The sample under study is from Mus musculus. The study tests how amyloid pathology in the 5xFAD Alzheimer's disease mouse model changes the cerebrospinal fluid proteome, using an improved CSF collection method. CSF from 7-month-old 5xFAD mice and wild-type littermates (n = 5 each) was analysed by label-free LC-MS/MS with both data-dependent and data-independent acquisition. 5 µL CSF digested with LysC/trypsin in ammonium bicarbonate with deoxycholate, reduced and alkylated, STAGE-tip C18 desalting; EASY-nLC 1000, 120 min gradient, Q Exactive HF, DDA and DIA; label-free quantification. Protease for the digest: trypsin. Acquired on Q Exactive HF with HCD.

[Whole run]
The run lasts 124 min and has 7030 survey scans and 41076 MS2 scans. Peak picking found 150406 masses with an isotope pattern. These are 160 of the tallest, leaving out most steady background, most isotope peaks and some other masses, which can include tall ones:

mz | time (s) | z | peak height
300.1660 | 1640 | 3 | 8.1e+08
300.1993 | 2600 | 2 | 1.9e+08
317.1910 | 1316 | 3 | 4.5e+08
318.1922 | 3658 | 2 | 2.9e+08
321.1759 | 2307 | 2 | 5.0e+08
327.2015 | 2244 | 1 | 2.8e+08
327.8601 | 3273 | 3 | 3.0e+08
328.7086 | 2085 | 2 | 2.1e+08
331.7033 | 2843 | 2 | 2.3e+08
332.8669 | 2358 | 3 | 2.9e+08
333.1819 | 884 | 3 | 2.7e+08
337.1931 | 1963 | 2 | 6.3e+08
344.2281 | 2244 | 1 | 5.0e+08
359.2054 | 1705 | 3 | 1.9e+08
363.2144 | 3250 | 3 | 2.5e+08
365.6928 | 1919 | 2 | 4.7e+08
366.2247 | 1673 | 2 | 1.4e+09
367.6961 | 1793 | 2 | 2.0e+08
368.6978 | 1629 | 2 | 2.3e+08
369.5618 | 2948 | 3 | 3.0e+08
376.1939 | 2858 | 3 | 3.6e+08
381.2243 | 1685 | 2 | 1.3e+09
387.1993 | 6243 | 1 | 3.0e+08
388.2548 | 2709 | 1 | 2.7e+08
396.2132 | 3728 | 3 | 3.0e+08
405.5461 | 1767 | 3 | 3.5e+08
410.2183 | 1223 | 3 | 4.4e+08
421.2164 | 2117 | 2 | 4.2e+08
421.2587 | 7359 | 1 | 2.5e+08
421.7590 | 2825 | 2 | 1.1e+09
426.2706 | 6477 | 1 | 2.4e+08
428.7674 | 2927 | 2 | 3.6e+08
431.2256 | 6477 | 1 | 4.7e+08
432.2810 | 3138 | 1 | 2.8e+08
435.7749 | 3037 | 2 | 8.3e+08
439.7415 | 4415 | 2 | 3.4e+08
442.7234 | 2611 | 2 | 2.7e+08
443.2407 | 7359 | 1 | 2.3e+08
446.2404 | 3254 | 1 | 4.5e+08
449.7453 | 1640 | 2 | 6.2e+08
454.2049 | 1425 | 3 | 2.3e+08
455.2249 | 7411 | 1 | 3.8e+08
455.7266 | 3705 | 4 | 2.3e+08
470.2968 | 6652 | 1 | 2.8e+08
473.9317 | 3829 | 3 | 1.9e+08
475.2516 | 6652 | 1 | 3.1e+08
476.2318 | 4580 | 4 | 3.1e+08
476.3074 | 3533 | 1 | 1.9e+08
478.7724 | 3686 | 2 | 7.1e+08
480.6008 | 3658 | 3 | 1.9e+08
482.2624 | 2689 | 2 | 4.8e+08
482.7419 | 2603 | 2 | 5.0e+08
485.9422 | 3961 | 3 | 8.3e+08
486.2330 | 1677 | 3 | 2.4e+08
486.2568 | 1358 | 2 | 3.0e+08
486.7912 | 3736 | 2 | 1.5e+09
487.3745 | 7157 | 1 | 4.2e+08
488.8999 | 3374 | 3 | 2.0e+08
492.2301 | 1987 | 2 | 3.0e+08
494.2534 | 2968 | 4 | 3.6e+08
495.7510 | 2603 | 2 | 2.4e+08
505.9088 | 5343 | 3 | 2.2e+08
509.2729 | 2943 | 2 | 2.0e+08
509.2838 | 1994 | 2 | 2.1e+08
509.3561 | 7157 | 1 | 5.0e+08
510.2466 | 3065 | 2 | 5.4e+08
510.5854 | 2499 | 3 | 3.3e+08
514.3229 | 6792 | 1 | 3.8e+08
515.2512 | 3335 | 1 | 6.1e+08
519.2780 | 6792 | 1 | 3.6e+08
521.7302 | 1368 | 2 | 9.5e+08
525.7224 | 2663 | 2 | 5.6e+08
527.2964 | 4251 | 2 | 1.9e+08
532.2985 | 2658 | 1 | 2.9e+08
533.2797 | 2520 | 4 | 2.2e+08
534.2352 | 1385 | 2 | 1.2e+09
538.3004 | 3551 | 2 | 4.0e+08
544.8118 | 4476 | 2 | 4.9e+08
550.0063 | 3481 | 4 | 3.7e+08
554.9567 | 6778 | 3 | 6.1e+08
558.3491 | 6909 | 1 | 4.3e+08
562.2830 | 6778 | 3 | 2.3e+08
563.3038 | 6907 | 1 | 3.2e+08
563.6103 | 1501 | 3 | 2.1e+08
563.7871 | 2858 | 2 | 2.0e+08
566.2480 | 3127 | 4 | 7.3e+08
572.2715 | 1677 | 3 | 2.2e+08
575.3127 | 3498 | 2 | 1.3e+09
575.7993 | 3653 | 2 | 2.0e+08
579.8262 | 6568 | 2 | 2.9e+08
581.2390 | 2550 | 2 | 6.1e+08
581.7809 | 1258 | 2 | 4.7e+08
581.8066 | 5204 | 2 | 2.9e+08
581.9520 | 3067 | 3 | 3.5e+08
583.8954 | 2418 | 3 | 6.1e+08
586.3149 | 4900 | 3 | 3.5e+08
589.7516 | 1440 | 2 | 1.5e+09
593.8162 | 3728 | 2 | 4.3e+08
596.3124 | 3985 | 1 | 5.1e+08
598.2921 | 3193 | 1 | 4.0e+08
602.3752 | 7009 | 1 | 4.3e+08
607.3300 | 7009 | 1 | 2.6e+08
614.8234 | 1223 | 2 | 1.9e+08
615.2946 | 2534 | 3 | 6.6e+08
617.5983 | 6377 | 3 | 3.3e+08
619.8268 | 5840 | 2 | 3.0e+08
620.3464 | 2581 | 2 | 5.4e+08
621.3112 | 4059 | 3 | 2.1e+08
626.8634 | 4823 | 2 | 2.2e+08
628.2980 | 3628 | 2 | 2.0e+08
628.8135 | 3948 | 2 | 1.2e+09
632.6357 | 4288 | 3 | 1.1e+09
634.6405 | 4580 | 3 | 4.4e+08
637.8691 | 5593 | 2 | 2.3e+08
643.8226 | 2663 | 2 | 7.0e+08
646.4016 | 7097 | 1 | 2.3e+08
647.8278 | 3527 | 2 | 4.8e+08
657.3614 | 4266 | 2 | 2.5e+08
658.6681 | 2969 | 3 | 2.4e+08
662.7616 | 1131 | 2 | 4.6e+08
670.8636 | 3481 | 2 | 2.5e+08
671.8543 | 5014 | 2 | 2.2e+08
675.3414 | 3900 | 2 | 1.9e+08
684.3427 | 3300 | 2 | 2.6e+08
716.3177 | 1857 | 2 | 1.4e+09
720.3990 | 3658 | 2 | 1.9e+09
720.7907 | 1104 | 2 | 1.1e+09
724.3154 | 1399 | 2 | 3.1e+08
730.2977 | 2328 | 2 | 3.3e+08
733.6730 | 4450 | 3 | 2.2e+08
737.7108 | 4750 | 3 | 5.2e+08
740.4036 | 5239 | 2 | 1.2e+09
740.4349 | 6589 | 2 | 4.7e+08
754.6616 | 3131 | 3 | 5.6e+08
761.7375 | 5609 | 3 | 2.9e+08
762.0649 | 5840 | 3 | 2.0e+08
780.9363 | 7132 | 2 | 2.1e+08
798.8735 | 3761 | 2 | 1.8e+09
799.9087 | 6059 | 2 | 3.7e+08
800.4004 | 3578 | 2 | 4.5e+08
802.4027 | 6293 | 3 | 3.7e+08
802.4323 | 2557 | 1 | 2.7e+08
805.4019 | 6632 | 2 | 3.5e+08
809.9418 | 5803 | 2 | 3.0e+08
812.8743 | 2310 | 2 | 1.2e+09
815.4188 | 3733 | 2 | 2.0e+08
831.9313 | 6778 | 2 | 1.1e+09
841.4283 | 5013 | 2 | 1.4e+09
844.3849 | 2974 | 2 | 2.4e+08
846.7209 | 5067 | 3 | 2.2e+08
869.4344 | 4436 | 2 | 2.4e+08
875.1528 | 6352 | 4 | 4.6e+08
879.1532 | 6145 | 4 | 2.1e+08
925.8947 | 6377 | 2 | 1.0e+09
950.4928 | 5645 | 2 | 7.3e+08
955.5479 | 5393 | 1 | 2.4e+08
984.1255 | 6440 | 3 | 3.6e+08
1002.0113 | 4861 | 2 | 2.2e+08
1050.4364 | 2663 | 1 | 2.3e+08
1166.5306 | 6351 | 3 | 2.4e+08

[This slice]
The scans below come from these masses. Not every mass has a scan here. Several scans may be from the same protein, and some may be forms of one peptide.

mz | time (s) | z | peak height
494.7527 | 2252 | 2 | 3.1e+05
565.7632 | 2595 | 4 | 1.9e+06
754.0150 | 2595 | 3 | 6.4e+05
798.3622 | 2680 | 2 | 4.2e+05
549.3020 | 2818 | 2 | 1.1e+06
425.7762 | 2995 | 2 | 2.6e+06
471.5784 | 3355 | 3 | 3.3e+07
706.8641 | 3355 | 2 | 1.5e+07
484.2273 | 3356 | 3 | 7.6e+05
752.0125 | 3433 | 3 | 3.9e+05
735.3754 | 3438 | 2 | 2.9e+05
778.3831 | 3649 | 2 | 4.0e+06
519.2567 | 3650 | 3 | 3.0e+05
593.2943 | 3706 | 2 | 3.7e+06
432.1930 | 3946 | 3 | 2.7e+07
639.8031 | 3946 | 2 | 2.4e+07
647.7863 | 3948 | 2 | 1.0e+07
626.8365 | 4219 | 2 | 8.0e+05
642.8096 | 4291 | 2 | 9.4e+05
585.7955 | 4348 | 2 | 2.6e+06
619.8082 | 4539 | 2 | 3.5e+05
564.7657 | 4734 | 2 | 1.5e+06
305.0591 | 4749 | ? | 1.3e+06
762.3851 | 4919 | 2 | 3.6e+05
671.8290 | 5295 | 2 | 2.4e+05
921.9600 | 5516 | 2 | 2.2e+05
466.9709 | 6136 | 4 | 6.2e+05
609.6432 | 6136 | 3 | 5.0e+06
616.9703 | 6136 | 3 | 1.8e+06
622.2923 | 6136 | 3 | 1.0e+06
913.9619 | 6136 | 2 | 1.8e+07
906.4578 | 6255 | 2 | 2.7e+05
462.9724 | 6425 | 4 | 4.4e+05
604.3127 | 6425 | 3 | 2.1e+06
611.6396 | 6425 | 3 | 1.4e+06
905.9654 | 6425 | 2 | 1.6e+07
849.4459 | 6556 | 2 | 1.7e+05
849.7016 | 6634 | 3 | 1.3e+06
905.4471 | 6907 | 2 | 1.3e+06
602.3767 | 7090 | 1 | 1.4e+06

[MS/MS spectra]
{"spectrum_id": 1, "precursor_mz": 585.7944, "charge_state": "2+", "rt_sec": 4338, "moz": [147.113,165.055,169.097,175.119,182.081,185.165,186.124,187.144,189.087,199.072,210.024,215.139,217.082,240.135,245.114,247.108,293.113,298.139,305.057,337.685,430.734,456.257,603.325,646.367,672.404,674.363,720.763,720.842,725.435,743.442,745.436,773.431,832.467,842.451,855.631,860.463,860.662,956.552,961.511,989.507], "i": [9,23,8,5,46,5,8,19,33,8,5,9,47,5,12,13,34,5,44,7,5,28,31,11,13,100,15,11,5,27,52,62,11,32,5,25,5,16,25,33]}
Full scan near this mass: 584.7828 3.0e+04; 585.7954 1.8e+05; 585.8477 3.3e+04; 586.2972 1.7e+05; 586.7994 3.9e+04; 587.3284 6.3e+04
Best hit: RALDFAVSEY, probability 99%
Source protein: Cystatin-C (Cst3, P21460)
Fragment assignments:
| m/z | ion |
|---|---|
| 674.363 | b6 |
| 773.431 | b7 |
| 745.436 | a7 |
| 217.082 | int SE |
| 182.081 | y1 |
| 293.113 | y2-H2O |
| 989.507 | b9 |
| 189.087 | int SE-CO |
| 842.451 | b8-H2O |
| 603.325 | b5 |
| 456.257 | b4 |
| 860.463 | b8 |
| 961.511 | a9 |
| 832.467 | a8 |
| 646.367 | a6 |
| 199.072 | int SE-H2O |
| 337.685 | b6^2+ |
| 430.734 | b8^2+ |

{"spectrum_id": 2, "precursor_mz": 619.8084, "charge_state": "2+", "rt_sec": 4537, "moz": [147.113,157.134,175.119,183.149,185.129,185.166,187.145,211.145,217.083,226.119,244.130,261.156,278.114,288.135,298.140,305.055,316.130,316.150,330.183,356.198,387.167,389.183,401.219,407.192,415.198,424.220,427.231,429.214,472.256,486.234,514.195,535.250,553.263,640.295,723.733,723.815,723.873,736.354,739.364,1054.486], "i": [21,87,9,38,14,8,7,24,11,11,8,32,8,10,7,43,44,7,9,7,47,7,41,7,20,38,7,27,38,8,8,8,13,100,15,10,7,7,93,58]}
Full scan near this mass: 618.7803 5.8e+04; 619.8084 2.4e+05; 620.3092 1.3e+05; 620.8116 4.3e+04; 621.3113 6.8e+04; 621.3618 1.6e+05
Best hit: ALD(-h2o)FAVSEYNK, probability 85%
Source protein: Cystatin-C (Cst3, P21460)
Fragment assignments:
| m/z | ion |
|---|---|
| 640.295 | y5 |
| 739.364 | y6 |
| 157.134 | a2 |
| 1054.486 | y9 |
| 316.130 | int D(-h2o)FA |
| 401.219 | a4 |
| 424.220 | y3 |
| 261.156 | y2 |
| 429.214 | b4 |
| 147.113 | y1 |
| 415.198 | int D(-h2o)FAV |
| 185.129 | b2 |
| 553.263 | y4 |
| 217.083 | int SE |
| 535.250 | y4-H2O |
| 244.130 | y2-NH3 |
| 278.114 | int YN |
| 316.150 | int VSE |
| 298.140 | int VSE-H2O |
| 407.192 | y3-NH3 |

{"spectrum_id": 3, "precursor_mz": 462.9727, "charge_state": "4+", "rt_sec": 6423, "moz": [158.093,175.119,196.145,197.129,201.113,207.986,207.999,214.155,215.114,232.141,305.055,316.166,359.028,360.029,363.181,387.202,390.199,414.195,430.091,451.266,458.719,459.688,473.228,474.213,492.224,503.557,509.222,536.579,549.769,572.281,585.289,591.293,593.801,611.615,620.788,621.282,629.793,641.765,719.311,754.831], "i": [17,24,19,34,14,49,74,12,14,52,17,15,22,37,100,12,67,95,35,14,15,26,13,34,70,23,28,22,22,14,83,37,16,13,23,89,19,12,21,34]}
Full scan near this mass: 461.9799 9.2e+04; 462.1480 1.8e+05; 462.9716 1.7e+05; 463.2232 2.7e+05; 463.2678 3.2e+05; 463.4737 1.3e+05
Best hit: QLVAGVNYFLDVEMGR, carrying a calcium ion in place of two protons (+37.947 Da) at an undetermined site, probability 40%
Source protein: Cystatin-C (Cst3, P21460), if the peptide is right
Fragment assignments:
| m/z | ion |
|---|---|
| 363.181 | y3 |
| 492.224 | y4 |
| 232.141 | y2 |
| 591.293 | y5 |
| 754.831 | y13^2+ |
| 474.213 | y4-H2O |
| 175.119 | y1 |
| 719.311 | y12^2+ |
| 158.093 | y1-NH3 |
| 458.719 | precursor-NH3^4+ |
| 215.114 | y2-NH3 |
| 451.266 | b5-H2O |
| 214.155 | a2 |

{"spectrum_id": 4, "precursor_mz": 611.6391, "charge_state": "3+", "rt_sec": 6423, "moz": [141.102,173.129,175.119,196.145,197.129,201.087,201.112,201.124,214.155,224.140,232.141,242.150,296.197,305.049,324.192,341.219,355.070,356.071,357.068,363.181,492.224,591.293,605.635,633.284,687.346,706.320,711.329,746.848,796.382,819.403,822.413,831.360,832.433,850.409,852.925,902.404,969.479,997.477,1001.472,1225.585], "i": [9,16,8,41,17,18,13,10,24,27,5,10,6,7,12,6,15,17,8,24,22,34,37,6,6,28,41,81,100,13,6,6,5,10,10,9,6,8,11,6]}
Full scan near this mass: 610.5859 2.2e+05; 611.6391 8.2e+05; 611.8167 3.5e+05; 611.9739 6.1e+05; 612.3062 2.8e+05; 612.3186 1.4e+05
Best hit: unassigned

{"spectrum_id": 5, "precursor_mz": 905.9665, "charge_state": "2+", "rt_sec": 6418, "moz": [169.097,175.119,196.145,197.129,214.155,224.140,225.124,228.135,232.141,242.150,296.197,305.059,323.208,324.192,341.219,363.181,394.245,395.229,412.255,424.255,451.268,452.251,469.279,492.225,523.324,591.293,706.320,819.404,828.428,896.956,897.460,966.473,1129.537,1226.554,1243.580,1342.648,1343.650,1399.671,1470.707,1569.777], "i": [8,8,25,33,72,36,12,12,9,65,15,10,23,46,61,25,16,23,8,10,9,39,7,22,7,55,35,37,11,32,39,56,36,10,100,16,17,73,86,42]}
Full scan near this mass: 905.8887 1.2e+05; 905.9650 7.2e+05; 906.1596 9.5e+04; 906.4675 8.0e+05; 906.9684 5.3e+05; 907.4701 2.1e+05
Best hit: QLVAGVNYFLDVEMGR, probability 99%
Source protein: Cystatin-C (Cst3, P21460)
Fragment assignments:
| m/z | ion |
|---|---|
| 1243.580 | y10 |
| 1470.707 | y13 |
| 1399.671 | y12 |
| 214.155 | a2 |
| 242.150 | b2 |
| 341.219 | b3 |
| 966.473 | y8 |
| 591.293 | y5 |
| 324.192 | b3-NH3 |
| 1569.777 | y14 |
| 452.251 | b5-NH3 |
| 897.460 | precursor-H2O^2+ isotope |
| 819.404 | y7 |
| 1129.537 | y9 |
| 224.140 | b2-H2O |
| 706.320 | y6 |
| 896.956 | precursor-H2O^2+ |
| 363.181 | y3 |
| 323.208 | b3-H2O |
| 395.229 | b4-NH3 |
| 492.225 | y4 |
| 1343.650 | y11 isotope |
| 1342.648 | y11 |
| 394.245 | b4-H2O |
| 228.135 | int VAG |
| 225.124 | b2-NH3 |
| 828.428 | b8-NH3 |
| 1226.554 | y10-NH3 |
| 451.268 | b5-H2O |
| 232.141 | y2 |
| 175.119 | y1 |
| 412.255 | b4 |
| 469.279 | b5 |

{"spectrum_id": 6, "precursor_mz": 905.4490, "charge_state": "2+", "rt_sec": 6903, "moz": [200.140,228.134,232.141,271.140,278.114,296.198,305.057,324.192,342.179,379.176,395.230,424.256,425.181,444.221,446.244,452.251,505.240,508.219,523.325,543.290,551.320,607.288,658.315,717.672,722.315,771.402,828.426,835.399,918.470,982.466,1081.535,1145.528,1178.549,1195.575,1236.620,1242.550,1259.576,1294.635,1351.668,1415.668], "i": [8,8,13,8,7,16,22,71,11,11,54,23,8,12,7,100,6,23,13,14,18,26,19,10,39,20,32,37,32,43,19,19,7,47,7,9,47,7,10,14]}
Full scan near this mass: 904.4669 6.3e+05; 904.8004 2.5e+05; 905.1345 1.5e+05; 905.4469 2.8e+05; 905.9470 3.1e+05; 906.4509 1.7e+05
Best hit: (pyro)-QLVAGVNYFLDVEM(ox)GR, probability 99%
Source protein: Cystatin-C (Cst3, P21460)
Fragment assignments:
| m/z | ion |
|---|---|
| 452.251 | b5 |
| 324.192 | b3 |
| 395.230 | b4 |
| 1195.575 | y10-CH4SO |
| 1259.576 | y10 |
| 982.466 | y8 |
| 722.315 | y6 |
| 835.399 | y7 |
| 828.426 | b8 |
| 918.470 | y8-CH4SO |
| 607.288 | y5 |
| 424.256 | a5 |
| 508.219 | y4 |
| 771.402 | y7-CH4SO |
| 1081.535 | y9-CH4SO |
| 658.315 | y6-CH4SO |
| 1145.528 | y9 |
| 551.320 | b6 |
| 296.198 | a3 |
| 543.290 | y5-CH4SO |
| 1415.668 | y12 |
| 523.325 | a6 |
| 232.141 | y2 |
| 444.221 | y4-CH4SO |
| 379.176 | y3 |
| 342.179 | int AGVN |
| 1351.668 | y12-CH4SO |
| 1242.550 | y10-NH3 |
| 425.181 | int NYF |
| 228.134 | int VAG |
| 271.140 | int GVN |
| 278.114 | int NY |

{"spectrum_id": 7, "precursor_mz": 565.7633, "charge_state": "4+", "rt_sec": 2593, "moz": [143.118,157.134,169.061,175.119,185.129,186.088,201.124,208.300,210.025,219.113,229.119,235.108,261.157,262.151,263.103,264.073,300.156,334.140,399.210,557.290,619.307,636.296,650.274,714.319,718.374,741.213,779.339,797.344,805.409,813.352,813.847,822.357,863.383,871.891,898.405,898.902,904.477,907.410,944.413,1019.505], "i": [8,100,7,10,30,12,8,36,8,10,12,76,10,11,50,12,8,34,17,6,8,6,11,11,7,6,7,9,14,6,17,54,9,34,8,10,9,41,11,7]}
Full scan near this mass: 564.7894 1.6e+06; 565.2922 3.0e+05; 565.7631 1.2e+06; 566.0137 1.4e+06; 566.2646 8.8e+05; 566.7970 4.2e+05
Best hit: no confident match

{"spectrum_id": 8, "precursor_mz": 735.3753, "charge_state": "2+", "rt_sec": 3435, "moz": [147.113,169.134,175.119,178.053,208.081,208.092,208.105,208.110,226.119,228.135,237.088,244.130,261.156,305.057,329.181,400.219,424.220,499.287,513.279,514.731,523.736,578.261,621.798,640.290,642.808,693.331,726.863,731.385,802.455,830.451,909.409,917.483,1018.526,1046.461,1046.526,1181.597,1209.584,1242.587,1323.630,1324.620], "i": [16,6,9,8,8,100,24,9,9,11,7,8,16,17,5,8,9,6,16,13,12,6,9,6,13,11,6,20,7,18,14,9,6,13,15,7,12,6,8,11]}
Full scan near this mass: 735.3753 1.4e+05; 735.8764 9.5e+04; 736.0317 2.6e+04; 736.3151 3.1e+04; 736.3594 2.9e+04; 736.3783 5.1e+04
Against scan 2, the neutral mass is about 231.13 Da heavier. The peaks in common include that scan's y1, y2, y3 and y5.
Best hit: (cam)-RALDFAVSEYNK, probability 50% / RALD(cam)FAVSEYNK, probability 20%
Too few site-determining ions to place the modification firmly.
Source protein: Cystatin-C (Cst3, P21460), if the peptide is right
Fragment assignments (best match):
| m/z | ion |
|---|---|
| 731.385 | b6 |
| 830.451 | b7 |
| 513.279 | b4 |
| 261.156 | y2 |
| 147.113 | y1 |
| 1046.526 | b9 |
| 1209.584 | b10 |
| 917.483 | b8 |
| 424.220 | y3 |
| 244.130 | y2-NH3 |
| 1323.630 | b11 |
| 1181.597 | a10 |
| 802.455 | a7 |
| 640.290 | y5 |
| 1018.526 | a9 |
| 726.863 | precursor-NH3^2+ |

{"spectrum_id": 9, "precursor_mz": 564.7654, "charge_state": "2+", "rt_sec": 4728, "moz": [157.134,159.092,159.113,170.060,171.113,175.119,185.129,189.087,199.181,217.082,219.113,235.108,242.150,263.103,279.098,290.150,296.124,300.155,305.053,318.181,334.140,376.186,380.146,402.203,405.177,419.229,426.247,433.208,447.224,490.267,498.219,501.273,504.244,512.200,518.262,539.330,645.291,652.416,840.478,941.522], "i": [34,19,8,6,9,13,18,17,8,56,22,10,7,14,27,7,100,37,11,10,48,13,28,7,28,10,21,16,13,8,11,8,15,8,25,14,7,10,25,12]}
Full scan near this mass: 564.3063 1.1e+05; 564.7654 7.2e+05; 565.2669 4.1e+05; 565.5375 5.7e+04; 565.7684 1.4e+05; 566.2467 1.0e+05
Best hit: ALDFAVSEYN, probability 99%
Source protein: Cystatin-C (Cst3, P21460)
Fragment assignments:
| m/z | ion |
|---|---|
| 296.124 | y2 |
| 334.140 | int DFA |
| 300.155 | b3 |
| 157.134 | a2 |
| 380.146 | int SEY |
| 279.098 | y2-NH3 |
| 518.262 | b5 |
| 185.129 | b2 |
| 433.208 | int DFAV |
| 447.224 | b4 |
| 376.186 | int LDF |
| 419.229 | a4 |
| 318.181 | int FAV |
| 512.200 | y4 |
| 490.267 | a5 |

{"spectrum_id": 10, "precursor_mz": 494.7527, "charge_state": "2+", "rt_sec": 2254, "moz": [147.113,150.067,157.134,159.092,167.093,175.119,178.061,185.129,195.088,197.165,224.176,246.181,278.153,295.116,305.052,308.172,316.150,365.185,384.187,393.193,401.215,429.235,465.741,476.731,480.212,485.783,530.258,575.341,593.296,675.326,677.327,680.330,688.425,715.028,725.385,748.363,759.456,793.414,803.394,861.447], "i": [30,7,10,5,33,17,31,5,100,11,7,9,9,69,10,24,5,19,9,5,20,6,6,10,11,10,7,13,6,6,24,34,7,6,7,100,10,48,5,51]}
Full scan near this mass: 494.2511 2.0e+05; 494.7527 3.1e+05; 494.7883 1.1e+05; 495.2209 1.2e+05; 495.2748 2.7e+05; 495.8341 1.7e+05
Best hit: GHLSLDSMK picked at isotope +1, probability 99%
Source protein: ICOS ligand (Icoslg, Q9JHJ8)
Fragment assignments:
| m/z | ion |
|---|---|
| 195.088 | b2 |
| 793.414 | y7 |
| 680.330 | y6 |
| 167.093 | a2 |
| 147.113 | y1 |
| 308.172 | b3 |
| 365.185 | y3 |
| 480.212 | y4 |
| 278.153 | y2 |
| 593.296 | y5 |
| 465.741 | y8^2+ |
| 429.235 | int LSLD |
| 316.150 | int SLD |

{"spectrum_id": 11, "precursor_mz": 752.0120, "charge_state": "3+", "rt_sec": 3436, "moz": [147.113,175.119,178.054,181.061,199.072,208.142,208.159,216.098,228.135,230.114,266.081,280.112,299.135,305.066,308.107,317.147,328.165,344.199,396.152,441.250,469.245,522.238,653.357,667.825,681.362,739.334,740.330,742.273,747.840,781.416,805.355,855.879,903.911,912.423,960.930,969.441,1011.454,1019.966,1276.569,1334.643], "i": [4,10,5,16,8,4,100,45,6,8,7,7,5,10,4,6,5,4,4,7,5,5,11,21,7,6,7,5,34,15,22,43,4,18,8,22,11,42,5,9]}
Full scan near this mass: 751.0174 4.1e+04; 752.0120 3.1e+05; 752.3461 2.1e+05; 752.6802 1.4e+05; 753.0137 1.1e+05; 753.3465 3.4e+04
Best hit: SQTNLTDC(cam)PFH(cam)DQPHLMR, probability 60% / SQTNLTDC(cam)PFHD(cam)QPHLMR, probability 10%
Too few site-determining ions to place the modification firmly.
Source protein: Cystatin-C (Cst3, P21460), if the peptide is right
Fragment assignments (best match):
| m/z | ion |
|---|---|
| 216.098 | b2 |
| 855.879 | y13^2+ |
| 1019.966 | y16^2+ |
| 747.840 | y11^2+ |
| 805.355 | y12^2+ |
| 969.441 | y15^2+ |
| 667.825 | y10^2+ |
| 912.423 | y14^2+ |
| 781.416 | y6 |
| 653.357 | y5 |
| 1011.454 | y16-NH3^2+ |
| 175.119 | y1 |
| 1334.643 | y10 |
| 230.114 | int QT |
| 199.072 | b2-NH3 |
| 960.930 | y15-NH3^2+ |
| 739.334 | y11-NH3^2+ |
| 228.135 | int NL |
| 317.147 | b3 |
| 299.135 | b3-H2O |
| 903.911 | y14-NH3^2+ |

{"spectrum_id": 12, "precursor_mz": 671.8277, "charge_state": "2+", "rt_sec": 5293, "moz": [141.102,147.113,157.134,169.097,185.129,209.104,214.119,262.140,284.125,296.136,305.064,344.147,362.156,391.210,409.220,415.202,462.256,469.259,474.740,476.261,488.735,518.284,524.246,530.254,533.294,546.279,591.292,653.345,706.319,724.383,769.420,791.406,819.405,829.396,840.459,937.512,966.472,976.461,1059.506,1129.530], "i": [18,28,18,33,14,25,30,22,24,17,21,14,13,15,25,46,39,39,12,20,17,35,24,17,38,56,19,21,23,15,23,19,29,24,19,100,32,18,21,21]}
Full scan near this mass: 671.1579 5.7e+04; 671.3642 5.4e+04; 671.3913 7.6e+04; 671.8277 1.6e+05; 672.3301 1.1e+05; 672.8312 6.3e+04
Against scan 5, this peptide measures about 468.28 Da lighter. The peaks in common include scan 5's y5, y6, y7, y8 and y9.
Best hit: VNYFLDVEMGR, probability 99%
Source protein: Cystatin-C (Cst3, P21460)
Fragment assignments:
| m/z | ion |
|---|---|
| 966.472 | y8 |
| 214.119 | b2 |
| 819.405 | y7 |
| 524.246 | b4 |
| 706.319 | y6 |
| 1129.530 | y9 |
| 591.292 | y5 |

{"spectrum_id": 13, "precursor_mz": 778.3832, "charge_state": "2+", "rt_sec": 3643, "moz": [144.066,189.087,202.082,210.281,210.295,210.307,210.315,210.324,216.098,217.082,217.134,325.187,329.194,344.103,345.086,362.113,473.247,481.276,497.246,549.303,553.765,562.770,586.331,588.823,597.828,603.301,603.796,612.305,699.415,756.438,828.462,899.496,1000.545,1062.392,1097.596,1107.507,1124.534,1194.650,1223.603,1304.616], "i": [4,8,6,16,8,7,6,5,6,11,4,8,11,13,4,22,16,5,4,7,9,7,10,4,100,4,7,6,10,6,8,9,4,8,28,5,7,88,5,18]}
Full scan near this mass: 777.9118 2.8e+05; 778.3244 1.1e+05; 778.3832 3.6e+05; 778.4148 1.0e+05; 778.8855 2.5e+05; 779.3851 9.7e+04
Best hit: NSC(cam)PPTAELLGSPGR, probability 99%
Source protein: Glutathione peroxidase 3 (Gpx3, P46412)
Fragment assignments:
| m/z | ion |
|---|---|
| 597.828 | y12^2+ |
| 1194.650 | y12 |
| 1097.596 | y11 |
| 362.113 | b3 |
| 473.247 | y5 |
| 344.103 | b3-H2O |
| 329.194 | y3 |
| 699.415 | y7 |
| 586.331 | y6 |
| 899.496 | y9 |
| 828.462 | y8 |
| 549.303 | y11^2+ |
| 202.082 | b2 |
| 1000.545 | y10 |
| 588.823 | y12-H2O^2+ |
| 345.086 | b3-NH3 |

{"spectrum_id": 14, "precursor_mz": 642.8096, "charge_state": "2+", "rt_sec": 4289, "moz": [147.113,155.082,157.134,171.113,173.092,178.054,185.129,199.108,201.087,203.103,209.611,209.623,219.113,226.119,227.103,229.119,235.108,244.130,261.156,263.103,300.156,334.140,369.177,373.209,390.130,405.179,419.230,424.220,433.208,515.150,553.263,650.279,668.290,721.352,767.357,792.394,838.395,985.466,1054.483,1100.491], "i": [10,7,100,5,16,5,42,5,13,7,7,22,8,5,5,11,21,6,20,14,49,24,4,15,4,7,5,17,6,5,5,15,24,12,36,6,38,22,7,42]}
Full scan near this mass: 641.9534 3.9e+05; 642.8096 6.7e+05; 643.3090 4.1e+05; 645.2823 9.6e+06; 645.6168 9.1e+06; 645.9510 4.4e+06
Relative to scan 2, the neutral mass is about 46.00 Da heavier. Shared peaks include that scan's b2, y1, y2, y3 and y4. Shifted by that mass: scan 2's y9 to 1100.491.
Best hit: ALDFAVS(fo)EYNK, probability 90%
Source protein: Cystatin-C (Cst3, P21460)
Fragment assignments:
| m/z | ion |
|---|---|
| 157.134 | a2 |
| 300.156 | b3 |
| 185.129 | b2 |
| 1100.491 | y9 |
| 838.395 | y7 |
| 767.357 | y6 |
| 668.290 | y5 |
| 334.140 | int DFA |
| 985.466 | y8 |
| 235.108 | int DF-CO |
| 261.156 | y2 |
| 424.220 | y3 |
| 650.279 | y5-H2O |
| 263.103 | int DF |
| 229.119 | int LD |
| 147.113 | y1 |
| 219.113 | int FA |
| 244.130 | y2-NH3 |
| 433.208 | int DFAV |
| 553.263 | y4 |
| 171.113 | int AV |

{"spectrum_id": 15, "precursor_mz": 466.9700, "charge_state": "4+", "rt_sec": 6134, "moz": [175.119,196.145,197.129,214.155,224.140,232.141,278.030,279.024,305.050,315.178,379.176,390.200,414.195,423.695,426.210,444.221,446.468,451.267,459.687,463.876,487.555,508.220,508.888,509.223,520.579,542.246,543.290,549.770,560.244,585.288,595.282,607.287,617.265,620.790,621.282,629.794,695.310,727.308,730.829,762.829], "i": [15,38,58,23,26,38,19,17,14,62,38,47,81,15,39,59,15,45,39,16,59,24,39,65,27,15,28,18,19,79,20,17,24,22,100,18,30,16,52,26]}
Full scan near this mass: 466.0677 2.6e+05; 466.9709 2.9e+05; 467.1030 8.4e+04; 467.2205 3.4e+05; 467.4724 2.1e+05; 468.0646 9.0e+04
Best hit: QLVAGVNYFLDVEM(ox)GR with a calcium ion in place of two protons (+37.947 Da); the site is not settled, probability 40%
Source protein: Cystatin-C (Cst3, P21460), if the peptide is right
Fragment assignments:
| m/z | ion |
|---|---|
| 315.178 | y3-CH4SO |
| 444.221 | y4-CH4SO |
| 730.829 | y13-CH4SO^2+ |
| 451.267 | b5-H2O |
| 232.141 | y2 |
| 379.176 | y3 |
| 695.310 | y12-CH4SO^2+ |
| 543.290 | y5-CH4SO |
| 762.829 | y13^2+ |
| 224.140 | b2-H2O |
| 508.220 | y4 |
| 214.155 | a2 |
| 607.287 | y5 |
| 727.308 | y12^2+ |
| 175.119 | y1 |

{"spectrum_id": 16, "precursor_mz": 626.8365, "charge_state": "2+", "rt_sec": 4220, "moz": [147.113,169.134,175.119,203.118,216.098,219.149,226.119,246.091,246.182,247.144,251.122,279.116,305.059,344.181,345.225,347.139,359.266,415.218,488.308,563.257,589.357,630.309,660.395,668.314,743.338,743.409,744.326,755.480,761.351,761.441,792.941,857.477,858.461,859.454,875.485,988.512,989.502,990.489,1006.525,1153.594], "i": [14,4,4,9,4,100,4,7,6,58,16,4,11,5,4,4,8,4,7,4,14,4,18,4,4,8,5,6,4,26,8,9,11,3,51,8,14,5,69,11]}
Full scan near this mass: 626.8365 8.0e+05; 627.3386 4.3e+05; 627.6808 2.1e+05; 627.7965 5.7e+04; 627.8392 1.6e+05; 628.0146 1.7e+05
Best hit: VFMNTATELVK, probability 99%
Source protein: ICOS ligand (Icoslg, Q9JHJ8)
Fragment assignments:
| m/z | ion |
|---|---|
| 219.149 | a2 |
| 1006.525 | y9 |
| 247.144 | b2 |
| 875.485 | y8 |
| 761.441 | y7 |
| 660.395 | y6 |
| 251.122 | int FM-CO |
| 147.113 | y1 |
| 589.357 | y5 |
| 989.502 | y9-NH3 |
| 1153.594 | y10 |
| 858.461 | y8-NH3 |
| 857.477 | y8-H2O |
| 359.266 | y3 |
| 988.512 | y9-H2O |
| 488.308 | y4 |
| 246.091 | int MN |
| 246.182 | y2 |
| 344.181 | int TEL |
| 279.116 | int FM |
| 347.139 | int MNT |
| 415.218 | int ATEL |
| 216.098 | int NT |

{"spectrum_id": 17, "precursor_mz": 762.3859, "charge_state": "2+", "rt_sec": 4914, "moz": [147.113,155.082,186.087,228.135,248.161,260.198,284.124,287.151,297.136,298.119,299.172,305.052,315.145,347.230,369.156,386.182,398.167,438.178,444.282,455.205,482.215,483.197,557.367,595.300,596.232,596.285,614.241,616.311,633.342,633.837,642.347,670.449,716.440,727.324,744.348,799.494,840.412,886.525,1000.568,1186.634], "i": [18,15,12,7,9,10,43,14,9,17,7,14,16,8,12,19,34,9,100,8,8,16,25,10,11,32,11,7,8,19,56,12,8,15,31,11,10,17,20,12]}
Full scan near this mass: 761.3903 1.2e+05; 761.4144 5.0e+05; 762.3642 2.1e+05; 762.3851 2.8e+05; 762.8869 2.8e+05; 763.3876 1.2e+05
Best hit: (pyro)-QEPGENSEILPSLK, probability 99%
Source protein: Glutathione peroxidase 3 (Gpx3, P46412)
Fragment assignments:
| m/z | ion |
|---|---|
| 444.282 | y4 |
| 642.347 | y12^2+ |
| 284.124 | int EPG |
| 398.167 | int PGEN |
| 557.367 | y5 |
| 1000.568 | y9 |
| 633.837 | y12-NH3^2+ |
| 147.113 | y1 |
| 886.525 | y8 |
| 155.082 | int PG |
| 1186.634 | y11 |
| 670.449 | y6 |
| 799.494 | y7 |
| 614.241 | int PGENSE |
| 260.198 | y2 |
| 633.342 | y12-H2O^2+ |
| 347.230 | y3 |

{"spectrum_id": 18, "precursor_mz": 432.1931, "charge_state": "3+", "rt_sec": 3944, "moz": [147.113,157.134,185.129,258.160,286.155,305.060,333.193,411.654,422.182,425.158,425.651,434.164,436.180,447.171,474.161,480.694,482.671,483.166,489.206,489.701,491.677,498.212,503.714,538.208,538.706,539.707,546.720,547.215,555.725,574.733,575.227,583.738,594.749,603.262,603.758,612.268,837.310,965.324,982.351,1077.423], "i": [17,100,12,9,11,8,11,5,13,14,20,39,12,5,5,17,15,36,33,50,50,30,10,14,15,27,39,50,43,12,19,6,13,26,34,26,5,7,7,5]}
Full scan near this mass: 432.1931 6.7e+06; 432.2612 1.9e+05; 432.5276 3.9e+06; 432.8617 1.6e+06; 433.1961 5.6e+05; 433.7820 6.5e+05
Best hit: unidentified

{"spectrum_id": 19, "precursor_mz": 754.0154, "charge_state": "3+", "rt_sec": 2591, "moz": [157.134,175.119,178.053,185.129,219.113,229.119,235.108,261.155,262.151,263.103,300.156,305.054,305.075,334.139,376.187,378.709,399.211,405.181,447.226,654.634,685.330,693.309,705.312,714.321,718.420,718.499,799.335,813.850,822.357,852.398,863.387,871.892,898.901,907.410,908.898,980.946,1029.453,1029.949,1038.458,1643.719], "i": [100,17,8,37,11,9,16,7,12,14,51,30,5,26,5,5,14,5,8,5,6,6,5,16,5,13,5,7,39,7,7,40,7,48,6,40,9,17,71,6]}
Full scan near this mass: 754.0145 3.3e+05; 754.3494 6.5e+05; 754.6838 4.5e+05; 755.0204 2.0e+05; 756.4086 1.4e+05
Best hit: no peptide assigned

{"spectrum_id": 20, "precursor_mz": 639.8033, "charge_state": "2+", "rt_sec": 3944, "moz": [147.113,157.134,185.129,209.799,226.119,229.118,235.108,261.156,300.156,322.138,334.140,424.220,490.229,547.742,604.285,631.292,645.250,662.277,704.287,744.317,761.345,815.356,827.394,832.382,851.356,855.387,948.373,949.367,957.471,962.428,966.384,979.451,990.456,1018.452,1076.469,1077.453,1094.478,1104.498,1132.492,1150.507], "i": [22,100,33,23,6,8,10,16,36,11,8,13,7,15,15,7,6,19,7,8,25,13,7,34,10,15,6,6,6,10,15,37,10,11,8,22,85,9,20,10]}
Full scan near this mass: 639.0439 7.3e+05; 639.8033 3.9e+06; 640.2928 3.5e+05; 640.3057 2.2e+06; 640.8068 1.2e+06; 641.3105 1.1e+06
Relative to scan 14, this peptide measures about 6.01 Da lighter. The peaks in common include that scan's b2, b3, y1, y2 and y3. Moved by the same mass: that scan's y5 to 662.277, y6 to 761.345, y7 to 832.382, y8 to 979.451, y9 to 1094.478.
Best hit: ALDFAVSEYNK with a sodium ion in place of a proton (+21.982 Da); the site is not settled, probability 90%
Source protein: Cystatin-C (Cst3, P21460)
Fragment assignments:
| m/z | ion |
|---|---|
| 157.134 | a2 |
| 1094.478 | y9 |
| 979.451 | y8 |
| 300.156 | b3 |
| 832.382 | y7 |
| 185.129 | b2 |
| 761.345 | y6 |
| 147.113 | y1 |
| 1077.453 | y9-NH3 |
| 1132.492 | b10 |
| 662.277 | y5 |
| 261.156 | y2 |
| 855.387 | b8 |
| 604.285 | y10^2+ |
| 547.742 | y9^2+ |
| 424.220 | y3 |
| 815.356 | y7-NH3 |
| 1018.452 | b9 |
| 962.428 | y8-NH3 |
| 990.456 | a9 |
| 1104.498 | a10 |
| 229.118 | int LD |
| 1076.469 | y9-H2O |
| 744.317 | y6-NH3 |
| 334.140 | int DFA |
| 490.229 | y8^2+ |
| 631.292 | precursor-NH3^2+ |
| 827.394 | a8 |
| 645.250 | y5-NH3 |

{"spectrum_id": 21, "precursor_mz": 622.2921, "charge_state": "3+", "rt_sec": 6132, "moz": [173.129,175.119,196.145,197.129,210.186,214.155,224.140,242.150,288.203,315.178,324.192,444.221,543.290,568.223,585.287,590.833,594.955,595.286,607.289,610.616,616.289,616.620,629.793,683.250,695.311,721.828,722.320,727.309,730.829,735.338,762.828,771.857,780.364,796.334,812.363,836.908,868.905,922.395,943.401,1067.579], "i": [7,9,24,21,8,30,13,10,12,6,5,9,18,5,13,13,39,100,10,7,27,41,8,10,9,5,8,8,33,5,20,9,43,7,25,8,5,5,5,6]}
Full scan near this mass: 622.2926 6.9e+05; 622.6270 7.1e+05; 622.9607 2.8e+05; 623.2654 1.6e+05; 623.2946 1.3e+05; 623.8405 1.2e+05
Best hit: QLVAGVNYFLDVEM(ox)GR with a calcium ion in place of two protons (+37.947 Da) (unlocalised), probability 40%
Source protein: Cystatin-C (Cst3, P21460), if the peptide is right
Fragment assignments:
| m/z | ion |
|---|---|
| 780.364 | y14-CH4SO^2+ |
| 616.620 | precursor-NH3^3+ |
| 730.829 | y13-CH4SO^2+ |
| 214.155 | a2 |
| 616.289 | precursor-H2O^3+ |
| 812.363 | y14^2+ |
| 762.828 | y13^2+ |
| 543.290 | y5-CH4SO |
| 224.140 | b2-H2O |
| 607.289 | y5 |
| 242.150 | b2 |
| 444.221 | y4-CH4SO |
| 175.119 | y1 |
| 695.311 | y12-CH4SO^2+ |
| 836.908 | y15-CH4SO^2+ |
| 727.309 | y12^2+ |
| 315.178 | y3-CH4SO |
| 868.905 | y15^2+ |
| 324.192 | b3-NH3 |

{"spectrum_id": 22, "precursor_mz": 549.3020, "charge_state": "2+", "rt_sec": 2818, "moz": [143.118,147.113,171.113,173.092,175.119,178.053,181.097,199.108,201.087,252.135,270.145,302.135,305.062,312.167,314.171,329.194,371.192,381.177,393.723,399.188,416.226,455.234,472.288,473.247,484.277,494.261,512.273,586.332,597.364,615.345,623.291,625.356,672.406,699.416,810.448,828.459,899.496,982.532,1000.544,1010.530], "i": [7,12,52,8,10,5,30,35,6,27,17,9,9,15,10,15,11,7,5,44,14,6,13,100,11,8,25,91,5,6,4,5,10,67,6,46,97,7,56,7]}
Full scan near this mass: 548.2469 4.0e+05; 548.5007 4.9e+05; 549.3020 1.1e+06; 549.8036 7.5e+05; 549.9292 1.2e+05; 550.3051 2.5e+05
Relative to scan 13, this peptide measures about 458.16 Da lighter. Recurring here: that scan's y3, y5, y6, y7, y8, y9 and y10.
Best hit: PTAELLGSPGR, probability 99%
Source protein: Glutathione peroxidase 3 (Gpx3, P46412)
Fragment assignments:
| m/z | ion |
|---|---|
| 473.247 | y5 |
| 899.496 | y9 |
| 586.332 | y6 |
| 699.416 | y7 |
| 1000.544 | y10 |
| 171.113 | a2 |
| 828.459 | y8 |
| 399.188 | b4 |
| 199.108 | b2 |
| 181.097 | b2-H2O |
| 252.135 | b3-H2O |
| 512.273 | b5 |
| 270.145 | b3 |
| 329.194 | y3 |
| 312.167 | y3-NH3 |
| 416.226 | y4 |
| 371.192 | a4 |
| 484.277 | a5 |
| 314.171 | int AEL |
| 175.119 | y1 |
| 302.135 | int TAE |
| 173.092 | int TA |
| 494.261 | b5-H2O |
| 982.532 | y10-H2O |
| 381.177 | b4-H2O |
| 201.087 | int AE |
| 455.234 | y5-H2O |
| 810.448 | y8-H2O |
| 597.364 | a6 |
| 625.356 | b6 |

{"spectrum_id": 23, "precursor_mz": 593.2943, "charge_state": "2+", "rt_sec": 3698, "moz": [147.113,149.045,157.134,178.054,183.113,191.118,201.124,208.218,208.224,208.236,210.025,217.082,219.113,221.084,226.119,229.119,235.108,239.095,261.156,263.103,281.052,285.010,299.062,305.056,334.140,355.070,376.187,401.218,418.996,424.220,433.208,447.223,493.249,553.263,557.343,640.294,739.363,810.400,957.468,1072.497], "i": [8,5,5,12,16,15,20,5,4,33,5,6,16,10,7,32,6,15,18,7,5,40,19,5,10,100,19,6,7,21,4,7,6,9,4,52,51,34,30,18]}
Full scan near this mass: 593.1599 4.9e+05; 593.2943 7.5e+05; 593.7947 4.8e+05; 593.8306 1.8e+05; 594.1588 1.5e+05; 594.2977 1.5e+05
Against scan 2, this peptide measures about 53.03 Da lighter. Recurring here: scan 2's y1, y2, y3, y4, y5 and y6. Moved by the same mass: that scan's b4 to 376.187 (b3 here).
Best hit: LDFAVSEYNK, probability 99%
Source protein: Cystatin-C (Cst3, P21460)
Fragment assignments:
| m/z | ion |
|---|---|
| 640.294 | y5 |
| 739.363 | y6 |
| 810.400 | y7 |
| 229.119 | b2 |
| 957.468 | y8 |
| 424.220 | y3 |
| 201.124 | a2 |
| 376.187 | b3 |
| 1072.497 | y9 |
| 261.156 | y2 |
| 219.113 | int FA |
| 191.118 | int FA-CO |
| 334.140 | int DFA |
| 553.263 | y4 |
| 147.113 | y1 |
| 447.223 | b4 |
| 263.103 | int DF |
| 235.108 | int DF-CO |
| 217.082 | int SE |
| 433.208 | int DFAV |

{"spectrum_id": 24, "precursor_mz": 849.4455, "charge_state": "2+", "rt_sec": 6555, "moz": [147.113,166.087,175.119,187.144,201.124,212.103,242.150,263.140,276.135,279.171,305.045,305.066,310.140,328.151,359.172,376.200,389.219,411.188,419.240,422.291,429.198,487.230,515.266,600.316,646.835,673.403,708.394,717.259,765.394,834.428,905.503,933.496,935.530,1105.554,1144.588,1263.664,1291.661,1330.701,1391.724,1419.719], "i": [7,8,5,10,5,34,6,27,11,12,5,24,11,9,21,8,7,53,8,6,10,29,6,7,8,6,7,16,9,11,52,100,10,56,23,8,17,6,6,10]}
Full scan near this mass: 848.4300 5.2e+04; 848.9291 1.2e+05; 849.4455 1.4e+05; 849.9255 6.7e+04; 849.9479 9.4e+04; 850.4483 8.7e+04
Best hit: YVRPGGGFVPNFQLF, probability 99%
Source protein: Glutathione peroxidase 3 (Gpx3, P46412)
Fragment assignments:
| m/z | ion |
|---|---|
| 933.496 | b9 |
| 905.503 | a9 |
| 212.103 | int PGG |
| 487.230 | int PNFQ |
| 263.140 | b2 |
| 1144.588 | b11 |
| 359.172 | int PNF |
| 1291.661 | b12 |
| 279.171 | y2 |
| 834.428 | b8 |
| 1419.719 | b13 |
| 765.394 | y6 |
| 419.240 | b3 |
| 166.087 | y1 |
| 1263.664 | a12 |
| 389.219 | y3-H2O |
| 600.316 | int PNFQL |
| 1391.724 | a13 |
| 515.266 | int PGGGFV |

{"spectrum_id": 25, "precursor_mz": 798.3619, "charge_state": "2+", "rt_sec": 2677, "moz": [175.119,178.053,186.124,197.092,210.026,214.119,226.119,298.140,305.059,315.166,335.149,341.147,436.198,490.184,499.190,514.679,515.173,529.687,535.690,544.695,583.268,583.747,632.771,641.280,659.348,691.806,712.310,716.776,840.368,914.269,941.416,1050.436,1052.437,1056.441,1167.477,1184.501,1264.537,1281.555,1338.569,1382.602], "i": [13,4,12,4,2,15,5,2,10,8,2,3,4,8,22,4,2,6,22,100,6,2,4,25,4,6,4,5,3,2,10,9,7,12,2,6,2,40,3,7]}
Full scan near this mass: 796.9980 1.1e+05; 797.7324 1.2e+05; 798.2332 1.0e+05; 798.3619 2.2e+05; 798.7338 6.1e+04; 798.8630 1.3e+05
Best hit: NVTPQDTQEFTC(cam)R, probability 99%
Source protein: ICOS ligand (Icoslg, Q9JHJ8)
Fragment assignments:
| m/z | ion |
|---|---|
| 1281.555 | y10 |
| 641.280 | y10^2+ |
| 214.119 | b2 |
| 175.119 | y1 |
| 186.124 | a2 |
| 1056.441 | y8 |
| 941.416 | y7 |
| 315.166 | b3 |
| 1382.602 | y11 |
| 691.806 | y11^2+ |
| 1184.501 | y9 |
| 583.268 | y4 |
| 226.119 | int PQ |
| 632.771 | y10-NH3^2+ |
| 712.310 | y5 |
| 436.198 | y3 |
| 197.092 | b2-NH3 |
| 341.147 | int PQD |
| 840.368 | y6 |
| 1264.537 | y10-NH3 |
| 1167.477 | y9-NH3 |
| 298.140 | b3-NH3 |
| 335.149 | y2 |
| 583.747 | y9-H2O^2+ |

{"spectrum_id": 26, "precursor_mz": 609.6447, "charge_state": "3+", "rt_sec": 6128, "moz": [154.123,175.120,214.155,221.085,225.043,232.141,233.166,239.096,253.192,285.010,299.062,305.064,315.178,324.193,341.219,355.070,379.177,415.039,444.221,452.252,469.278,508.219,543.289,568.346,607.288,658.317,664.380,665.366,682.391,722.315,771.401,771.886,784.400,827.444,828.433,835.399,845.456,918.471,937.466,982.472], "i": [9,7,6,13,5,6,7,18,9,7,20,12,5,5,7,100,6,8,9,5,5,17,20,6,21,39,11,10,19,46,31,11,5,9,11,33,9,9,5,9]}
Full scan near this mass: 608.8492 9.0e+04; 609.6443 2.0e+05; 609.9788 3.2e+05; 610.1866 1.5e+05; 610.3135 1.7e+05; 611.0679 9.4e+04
Compared with scan 5, this peptide measures about 15.99 Da heavier. The peaks in common include scan 5's b3, b5, y1 and y2. Shifted by that mass: scan 5's y3 to 379.177, y4 to 508.219, y5 to 607.288, y6 to 722.315, y7 to 835.399.
Best hit: QLVAGVNYFLDVEM(ox)GR, probability 99%
Source protein: Cystatin-C (Cst3, P21460)
Fragment assignments:
| m/z | ion |
|---|---|
| 722.315 | y6 |
| 658.317 | y6-CH4SO |
| 835.399 | y7 |
| 771.401 | y7-CH4SO |
| 607.288 | y5 |
| 543.289 | y5-CH4SO |
| 682.391 | b7 |
| 508.219 | y4 |
| 664.380 | b7-H2O |
| 828.433 | b8-NH3 |
| 665.366 | b7-NH3 |
| 918.471 | y8-CH4SO |
| 982.472 | y8 |
| 845.456 | b8 |
| 827.444 | b8-H2O |
| 444.221 | y4-CH4SO |
| 341.219 | b3 |
| 175.120 | y1 |
| 379.177 | y3 |
| 568.346 | b6 |
| 232.141 | y2 |
| 214.155 | a2 |
| 469.278 | b5 |
| 315.178 | y3-CH4SO |
| 324.193 | b3-NH3 |
| 452.252 | b5-NH3 |

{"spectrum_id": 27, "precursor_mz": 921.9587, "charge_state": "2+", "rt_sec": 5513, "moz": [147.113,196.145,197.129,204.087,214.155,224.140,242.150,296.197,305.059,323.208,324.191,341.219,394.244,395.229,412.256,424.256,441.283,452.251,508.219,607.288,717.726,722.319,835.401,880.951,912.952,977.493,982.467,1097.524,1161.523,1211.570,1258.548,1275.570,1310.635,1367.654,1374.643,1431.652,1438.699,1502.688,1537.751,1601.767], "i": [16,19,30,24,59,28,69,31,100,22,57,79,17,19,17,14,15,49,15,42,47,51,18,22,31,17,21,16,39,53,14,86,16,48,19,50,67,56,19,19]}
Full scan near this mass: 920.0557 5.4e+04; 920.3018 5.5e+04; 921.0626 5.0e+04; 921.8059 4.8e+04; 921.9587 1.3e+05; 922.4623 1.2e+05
Best hit: QLVAGVNYFLDVEM(diox)GR, probability 35%
Source protein: Cystatin-C (Cst3, P21460), if the peptide is right
Fragment assignments:
| m/z | ion |
|---|---|
| 1275.570 | y10 |
| 341.219 | b3 |
| 242.150 | b2 |
| 214.155 | a2 |
| 324.191 | b3-NH3 |
| 1502.688 | y13 |
| 1431.652 | y12 |
| 452.251 | b5-NH3 |
| 1161.523 | y9 |
| 912.952 | precursor-H2O^2+ |
| 224.140 | b2-H2O |
| 323.208 | b3-H2O |
| 1374.643 | y11 |
| 1601.767 | y14 |
| 395.229 | b4-NH3 |
| 412.256 | b4 |
| 394.244 | b4-H2O |
| 1258.548 | y10-NH3 |

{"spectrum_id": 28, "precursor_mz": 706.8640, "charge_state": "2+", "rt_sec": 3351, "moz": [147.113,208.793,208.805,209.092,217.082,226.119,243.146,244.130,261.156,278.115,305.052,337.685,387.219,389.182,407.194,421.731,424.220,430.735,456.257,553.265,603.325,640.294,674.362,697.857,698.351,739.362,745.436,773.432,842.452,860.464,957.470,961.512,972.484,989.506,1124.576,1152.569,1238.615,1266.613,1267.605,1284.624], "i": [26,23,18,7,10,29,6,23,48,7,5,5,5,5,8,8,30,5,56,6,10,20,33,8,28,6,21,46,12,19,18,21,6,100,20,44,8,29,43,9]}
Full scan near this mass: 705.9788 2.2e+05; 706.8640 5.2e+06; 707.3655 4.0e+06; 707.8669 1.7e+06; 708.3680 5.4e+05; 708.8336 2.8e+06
Relative to scan 23, this peptide measures about 227.14 Da heavier. Recurring here: scan 23's y1, y2, y3, y4, y5, y6 and y8. Shifted by that mass: that scan's b2 to 456.257 (b4 here), b3 to 603.325 (b5 here), b4 to 674.362 (b6 here).
Best hit: RALDFAVSEYNK, probability 99%
Source protein: Cystatin-C (Cst3, P21460)
Fragment assignments:
| m/z | ion |
|---|---|
| 989.506 | b9 |
| 456.257 | b4 |
| 261.156 | y2 |
| 773.432 | b7 |
| 1152.569 | b10 |
| 1267.605 | b11 isotope |
| 674.362 | b6 |
| 424.220 | y3 |
| 1266.613 | b11 |
| 698.351 | precursor-NH3^2+ |
| 147.113 | y1 |
| 244.130 | y2-NH3 |
| 961.512 | a9 |
| 745.436 | a7 |
| 640.294 | y5 |
| 1124.576 | a10 |
| 860.464 | b8 |
| 957.470 | y8 |
| 842.452 | b8-H2O |
| 603.325 | b5 |
| 217.082 | int SE |
| 421.731 | b8-H2O^2+ |
| 1238.615 | y11-H2O |
| 697.857 | precursor-H2O^2+ |
| 407.194 | y3-NH3 |
| 278.115 | int YN |
| 243.146 | y2-H2O |
| 553.265 | y4 |
| 972.484 | b9-NH3 |
| 739.362 | y6 |
| 430.735 | b8^2+ |
| 387.219 | b7^2+ |
| 337.685 | b6^2+ |

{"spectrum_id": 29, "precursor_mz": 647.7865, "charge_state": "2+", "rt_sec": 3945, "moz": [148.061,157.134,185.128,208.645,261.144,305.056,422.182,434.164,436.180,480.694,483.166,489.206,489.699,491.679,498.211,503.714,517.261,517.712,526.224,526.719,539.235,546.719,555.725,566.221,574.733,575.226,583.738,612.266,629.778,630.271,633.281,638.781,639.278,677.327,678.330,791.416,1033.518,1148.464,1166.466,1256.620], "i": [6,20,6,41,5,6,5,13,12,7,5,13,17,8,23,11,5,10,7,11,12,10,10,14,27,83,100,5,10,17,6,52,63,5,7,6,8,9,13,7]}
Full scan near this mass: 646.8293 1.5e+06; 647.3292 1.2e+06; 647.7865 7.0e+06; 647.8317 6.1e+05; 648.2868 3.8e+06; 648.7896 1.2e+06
Best hit: unidentified

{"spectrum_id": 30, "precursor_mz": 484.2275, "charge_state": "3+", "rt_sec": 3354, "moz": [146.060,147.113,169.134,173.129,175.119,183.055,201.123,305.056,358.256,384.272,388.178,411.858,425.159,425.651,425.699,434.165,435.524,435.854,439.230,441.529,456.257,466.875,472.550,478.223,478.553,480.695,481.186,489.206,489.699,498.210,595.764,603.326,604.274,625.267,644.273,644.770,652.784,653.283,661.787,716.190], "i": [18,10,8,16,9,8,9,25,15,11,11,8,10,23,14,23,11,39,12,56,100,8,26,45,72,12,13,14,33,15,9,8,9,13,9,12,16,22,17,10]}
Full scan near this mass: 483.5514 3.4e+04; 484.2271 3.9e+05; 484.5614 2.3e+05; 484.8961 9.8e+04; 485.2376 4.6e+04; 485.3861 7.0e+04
Best hit: no reliable match

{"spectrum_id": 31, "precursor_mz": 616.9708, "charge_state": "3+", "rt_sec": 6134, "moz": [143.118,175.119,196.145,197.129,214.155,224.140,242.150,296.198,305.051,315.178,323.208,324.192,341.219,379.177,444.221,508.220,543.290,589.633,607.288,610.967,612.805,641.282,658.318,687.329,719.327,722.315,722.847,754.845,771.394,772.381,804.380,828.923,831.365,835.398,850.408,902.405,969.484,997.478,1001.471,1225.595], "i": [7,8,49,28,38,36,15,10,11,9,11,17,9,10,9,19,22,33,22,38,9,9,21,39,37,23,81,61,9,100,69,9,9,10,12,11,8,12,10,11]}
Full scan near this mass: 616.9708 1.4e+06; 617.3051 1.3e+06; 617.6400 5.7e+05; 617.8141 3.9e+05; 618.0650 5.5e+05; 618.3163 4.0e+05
Best hit: no reliable match

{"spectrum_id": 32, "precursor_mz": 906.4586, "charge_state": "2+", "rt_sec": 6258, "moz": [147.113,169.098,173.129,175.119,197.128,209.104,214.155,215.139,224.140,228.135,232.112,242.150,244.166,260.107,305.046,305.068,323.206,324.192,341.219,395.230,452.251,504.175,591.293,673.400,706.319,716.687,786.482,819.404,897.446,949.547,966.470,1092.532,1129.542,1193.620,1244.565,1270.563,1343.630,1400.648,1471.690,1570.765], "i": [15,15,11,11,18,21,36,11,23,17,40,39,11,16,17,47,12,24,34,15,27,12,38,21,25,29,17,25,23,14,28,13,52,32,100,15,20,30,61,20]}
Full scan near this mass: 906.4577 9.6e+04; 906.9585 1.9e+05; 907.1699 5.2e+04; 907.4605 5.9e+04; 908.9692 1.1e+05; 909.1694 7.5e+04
Compared with scan 5, the neutral mass is about 0.98 Da heavier. Shared peaks include that scan's b2, b3, y1, y5, y6, y7, y8 and y9. Moved by the same mass: that scan's y10 to 1244.565, y11 to 1343.630, y12 to 1400.648, y13 to 1471.690, y14 to 1570.765.
Best hit: QLVAGVN(deam)YFLDVEMGR, probability 99%
Source protein: Cystatin-C (Cst3, P21460)
Fragment assignments:
| m/z | ion |
|---|---|
| 1244.565 | y10 |
| 1471.690 | y13 |
| 1129.542 | y9 |
| 242.150 | b2 |
| 591.293 | y5 |
| 214.155 | a2 |
| 341.219 | b3 |
| 1400.648 | y12 |
| 966.470 | y8 |
| 452.251 | b5-NH3 |
| 819.404 | y7 |
| 706.319 | y6 |
| 324.192 | b3-NH3 |
| 224.140 | b2-H2O |
| 897.446 | precursor-H2O^2+ |
| 1343.630 | y11 |
| 1570.765 | y14 |
| 228.135 | int VAG |
| 395.230 | b4-NH3 |
| 323.206 | b3-H2O |
| 175.119 | y1 |

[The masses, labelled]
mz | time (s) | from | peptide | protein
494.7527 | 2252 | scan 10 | GHLSLDSMK picked at isotope +1 | Icoslg
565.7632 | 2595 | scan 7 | no label | -
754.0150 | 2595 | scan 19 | no label | -
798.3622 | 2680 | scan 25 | NVTPQDTQEFTC(cam)R | Icoslg
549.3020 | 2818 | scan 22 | PTAELLGSPGR | Gpx3
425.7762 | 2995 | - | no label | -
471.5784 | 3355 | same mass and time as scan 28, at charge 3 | RALDFAVSEYNK | Cst3
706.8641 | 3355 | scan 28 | RALDFAVSEYNK | Cst3
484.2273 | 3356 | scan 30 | no label | -
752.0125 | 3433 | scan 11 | SQTNLTDC(cam)PFH(cam)DQPHLMR (uncertain) | Cst3, if the peptide is right
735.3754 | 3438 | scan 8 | (cam)-RALDFAVSEYNK (uncertain) | Cst3, if the peptide is right
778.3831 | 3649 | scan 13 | NSC(cam)PPTAELLGSPGR | Gpx3
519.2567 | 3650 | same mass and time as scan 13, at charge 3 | NSC(cam)PPTAELLGSPGR | Gpx3
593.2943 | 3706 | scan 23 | LDFAVSEYNK | Cst3
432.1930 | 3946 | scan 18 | no label | -
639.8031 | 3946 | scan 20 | ALDFAVSEYNK + a sodium ion in place of a proton (+21.982 Da) (site open) | Cst3
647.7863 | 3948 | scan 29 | no label | -
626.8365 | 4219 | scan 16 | VFMNTATELVK | Icoslg
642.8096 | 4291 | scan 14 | ALDFAVS(fo)EYNK | Cst3
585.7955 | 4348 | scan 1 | RALDFAVSEY | Cst3
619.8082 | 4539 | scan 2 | ALD(-h2o)FAVSEYNK | Cst3
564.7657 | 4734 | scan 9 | ALDFAVSEYN | Cst3
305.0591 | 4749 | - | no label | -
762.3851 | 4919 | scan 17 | (pyro)-QEPGENSEILPSLK | Gpx3
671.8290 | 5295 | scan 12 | VNYFLDVEMGR | Cst3
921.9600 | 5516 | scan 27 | QLVAGVNYFLDVEM(diox)GR (only a guess) | Cst3, if the peptide is right
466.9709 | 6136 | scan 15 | QLVAGVNYFLDVEM(ox)GR with a calcium ion in place of two protons (+37.947 Da) (unlocalised) (only a guess) | Cst3, if the peptide is right
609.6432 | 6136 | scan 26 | QLVAGVNYFLDVEM(ox)GR | Cst3
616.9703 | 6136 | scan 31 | no label | -
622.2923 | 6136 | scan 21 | QLVAGVNYFLDVEM(ox)GR, carrying a calcium ion in place of two protons (+37.947 Da) at an undetermined site (only a guess) | Cst3, if the peptide is right
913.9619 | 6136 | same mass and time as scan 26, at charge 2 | QLVAGVNYFLDVEM(ox)GR | Cst3
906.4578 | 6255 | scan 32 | QLVAGVN(deam)YFLDVEMGR | Cst3
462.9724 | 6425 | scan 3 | QLVAGVNYFLDVEMGR plus a calcium ion in place of two protons (+37.947 Da), site not determined (only a guess) | Cst3, if the peptide is right
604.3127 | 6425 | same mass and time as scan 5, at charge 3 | QLVAGVNYFLDVEMGR | Cst3
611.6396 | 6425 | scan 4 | no label | -
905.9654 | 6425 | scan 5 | QLVAGVNYFLDVEMGR | Cst3
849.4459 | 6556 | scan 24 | YVRPGGGFVPNFQLF | Gpx3
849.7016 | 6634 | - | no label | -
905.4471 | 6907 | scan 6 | (pyro)-QLVAGVNYFLDVEM(ox)GR | Cst3
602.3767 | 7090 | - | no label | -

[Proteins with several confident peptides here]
- Scans 1, 2, 5, 6, 9, 12, 14, 20, 23, 26, 28 and 32: 7 peptides of Cystatin-C (Cst3, P21460). These scans cover residues 45-56 and 75-90 of its 140 residues. Scans 3, 8, 11, 15, 21 and 27 may belong here too.
- Scans 10, 16 and 25: 3 peptides of ICOS ligand (Icoslg, Q9JHJ8). These scans cover residues 109-117 and 127-150 of its 322 residues.
- Scans 13, 17, 22 and 24: 4 peptides of Glutathione peroxidase 3 (Gpx3, P46412). These scans cover residues 107-135 and 154-168 of its 226 residues.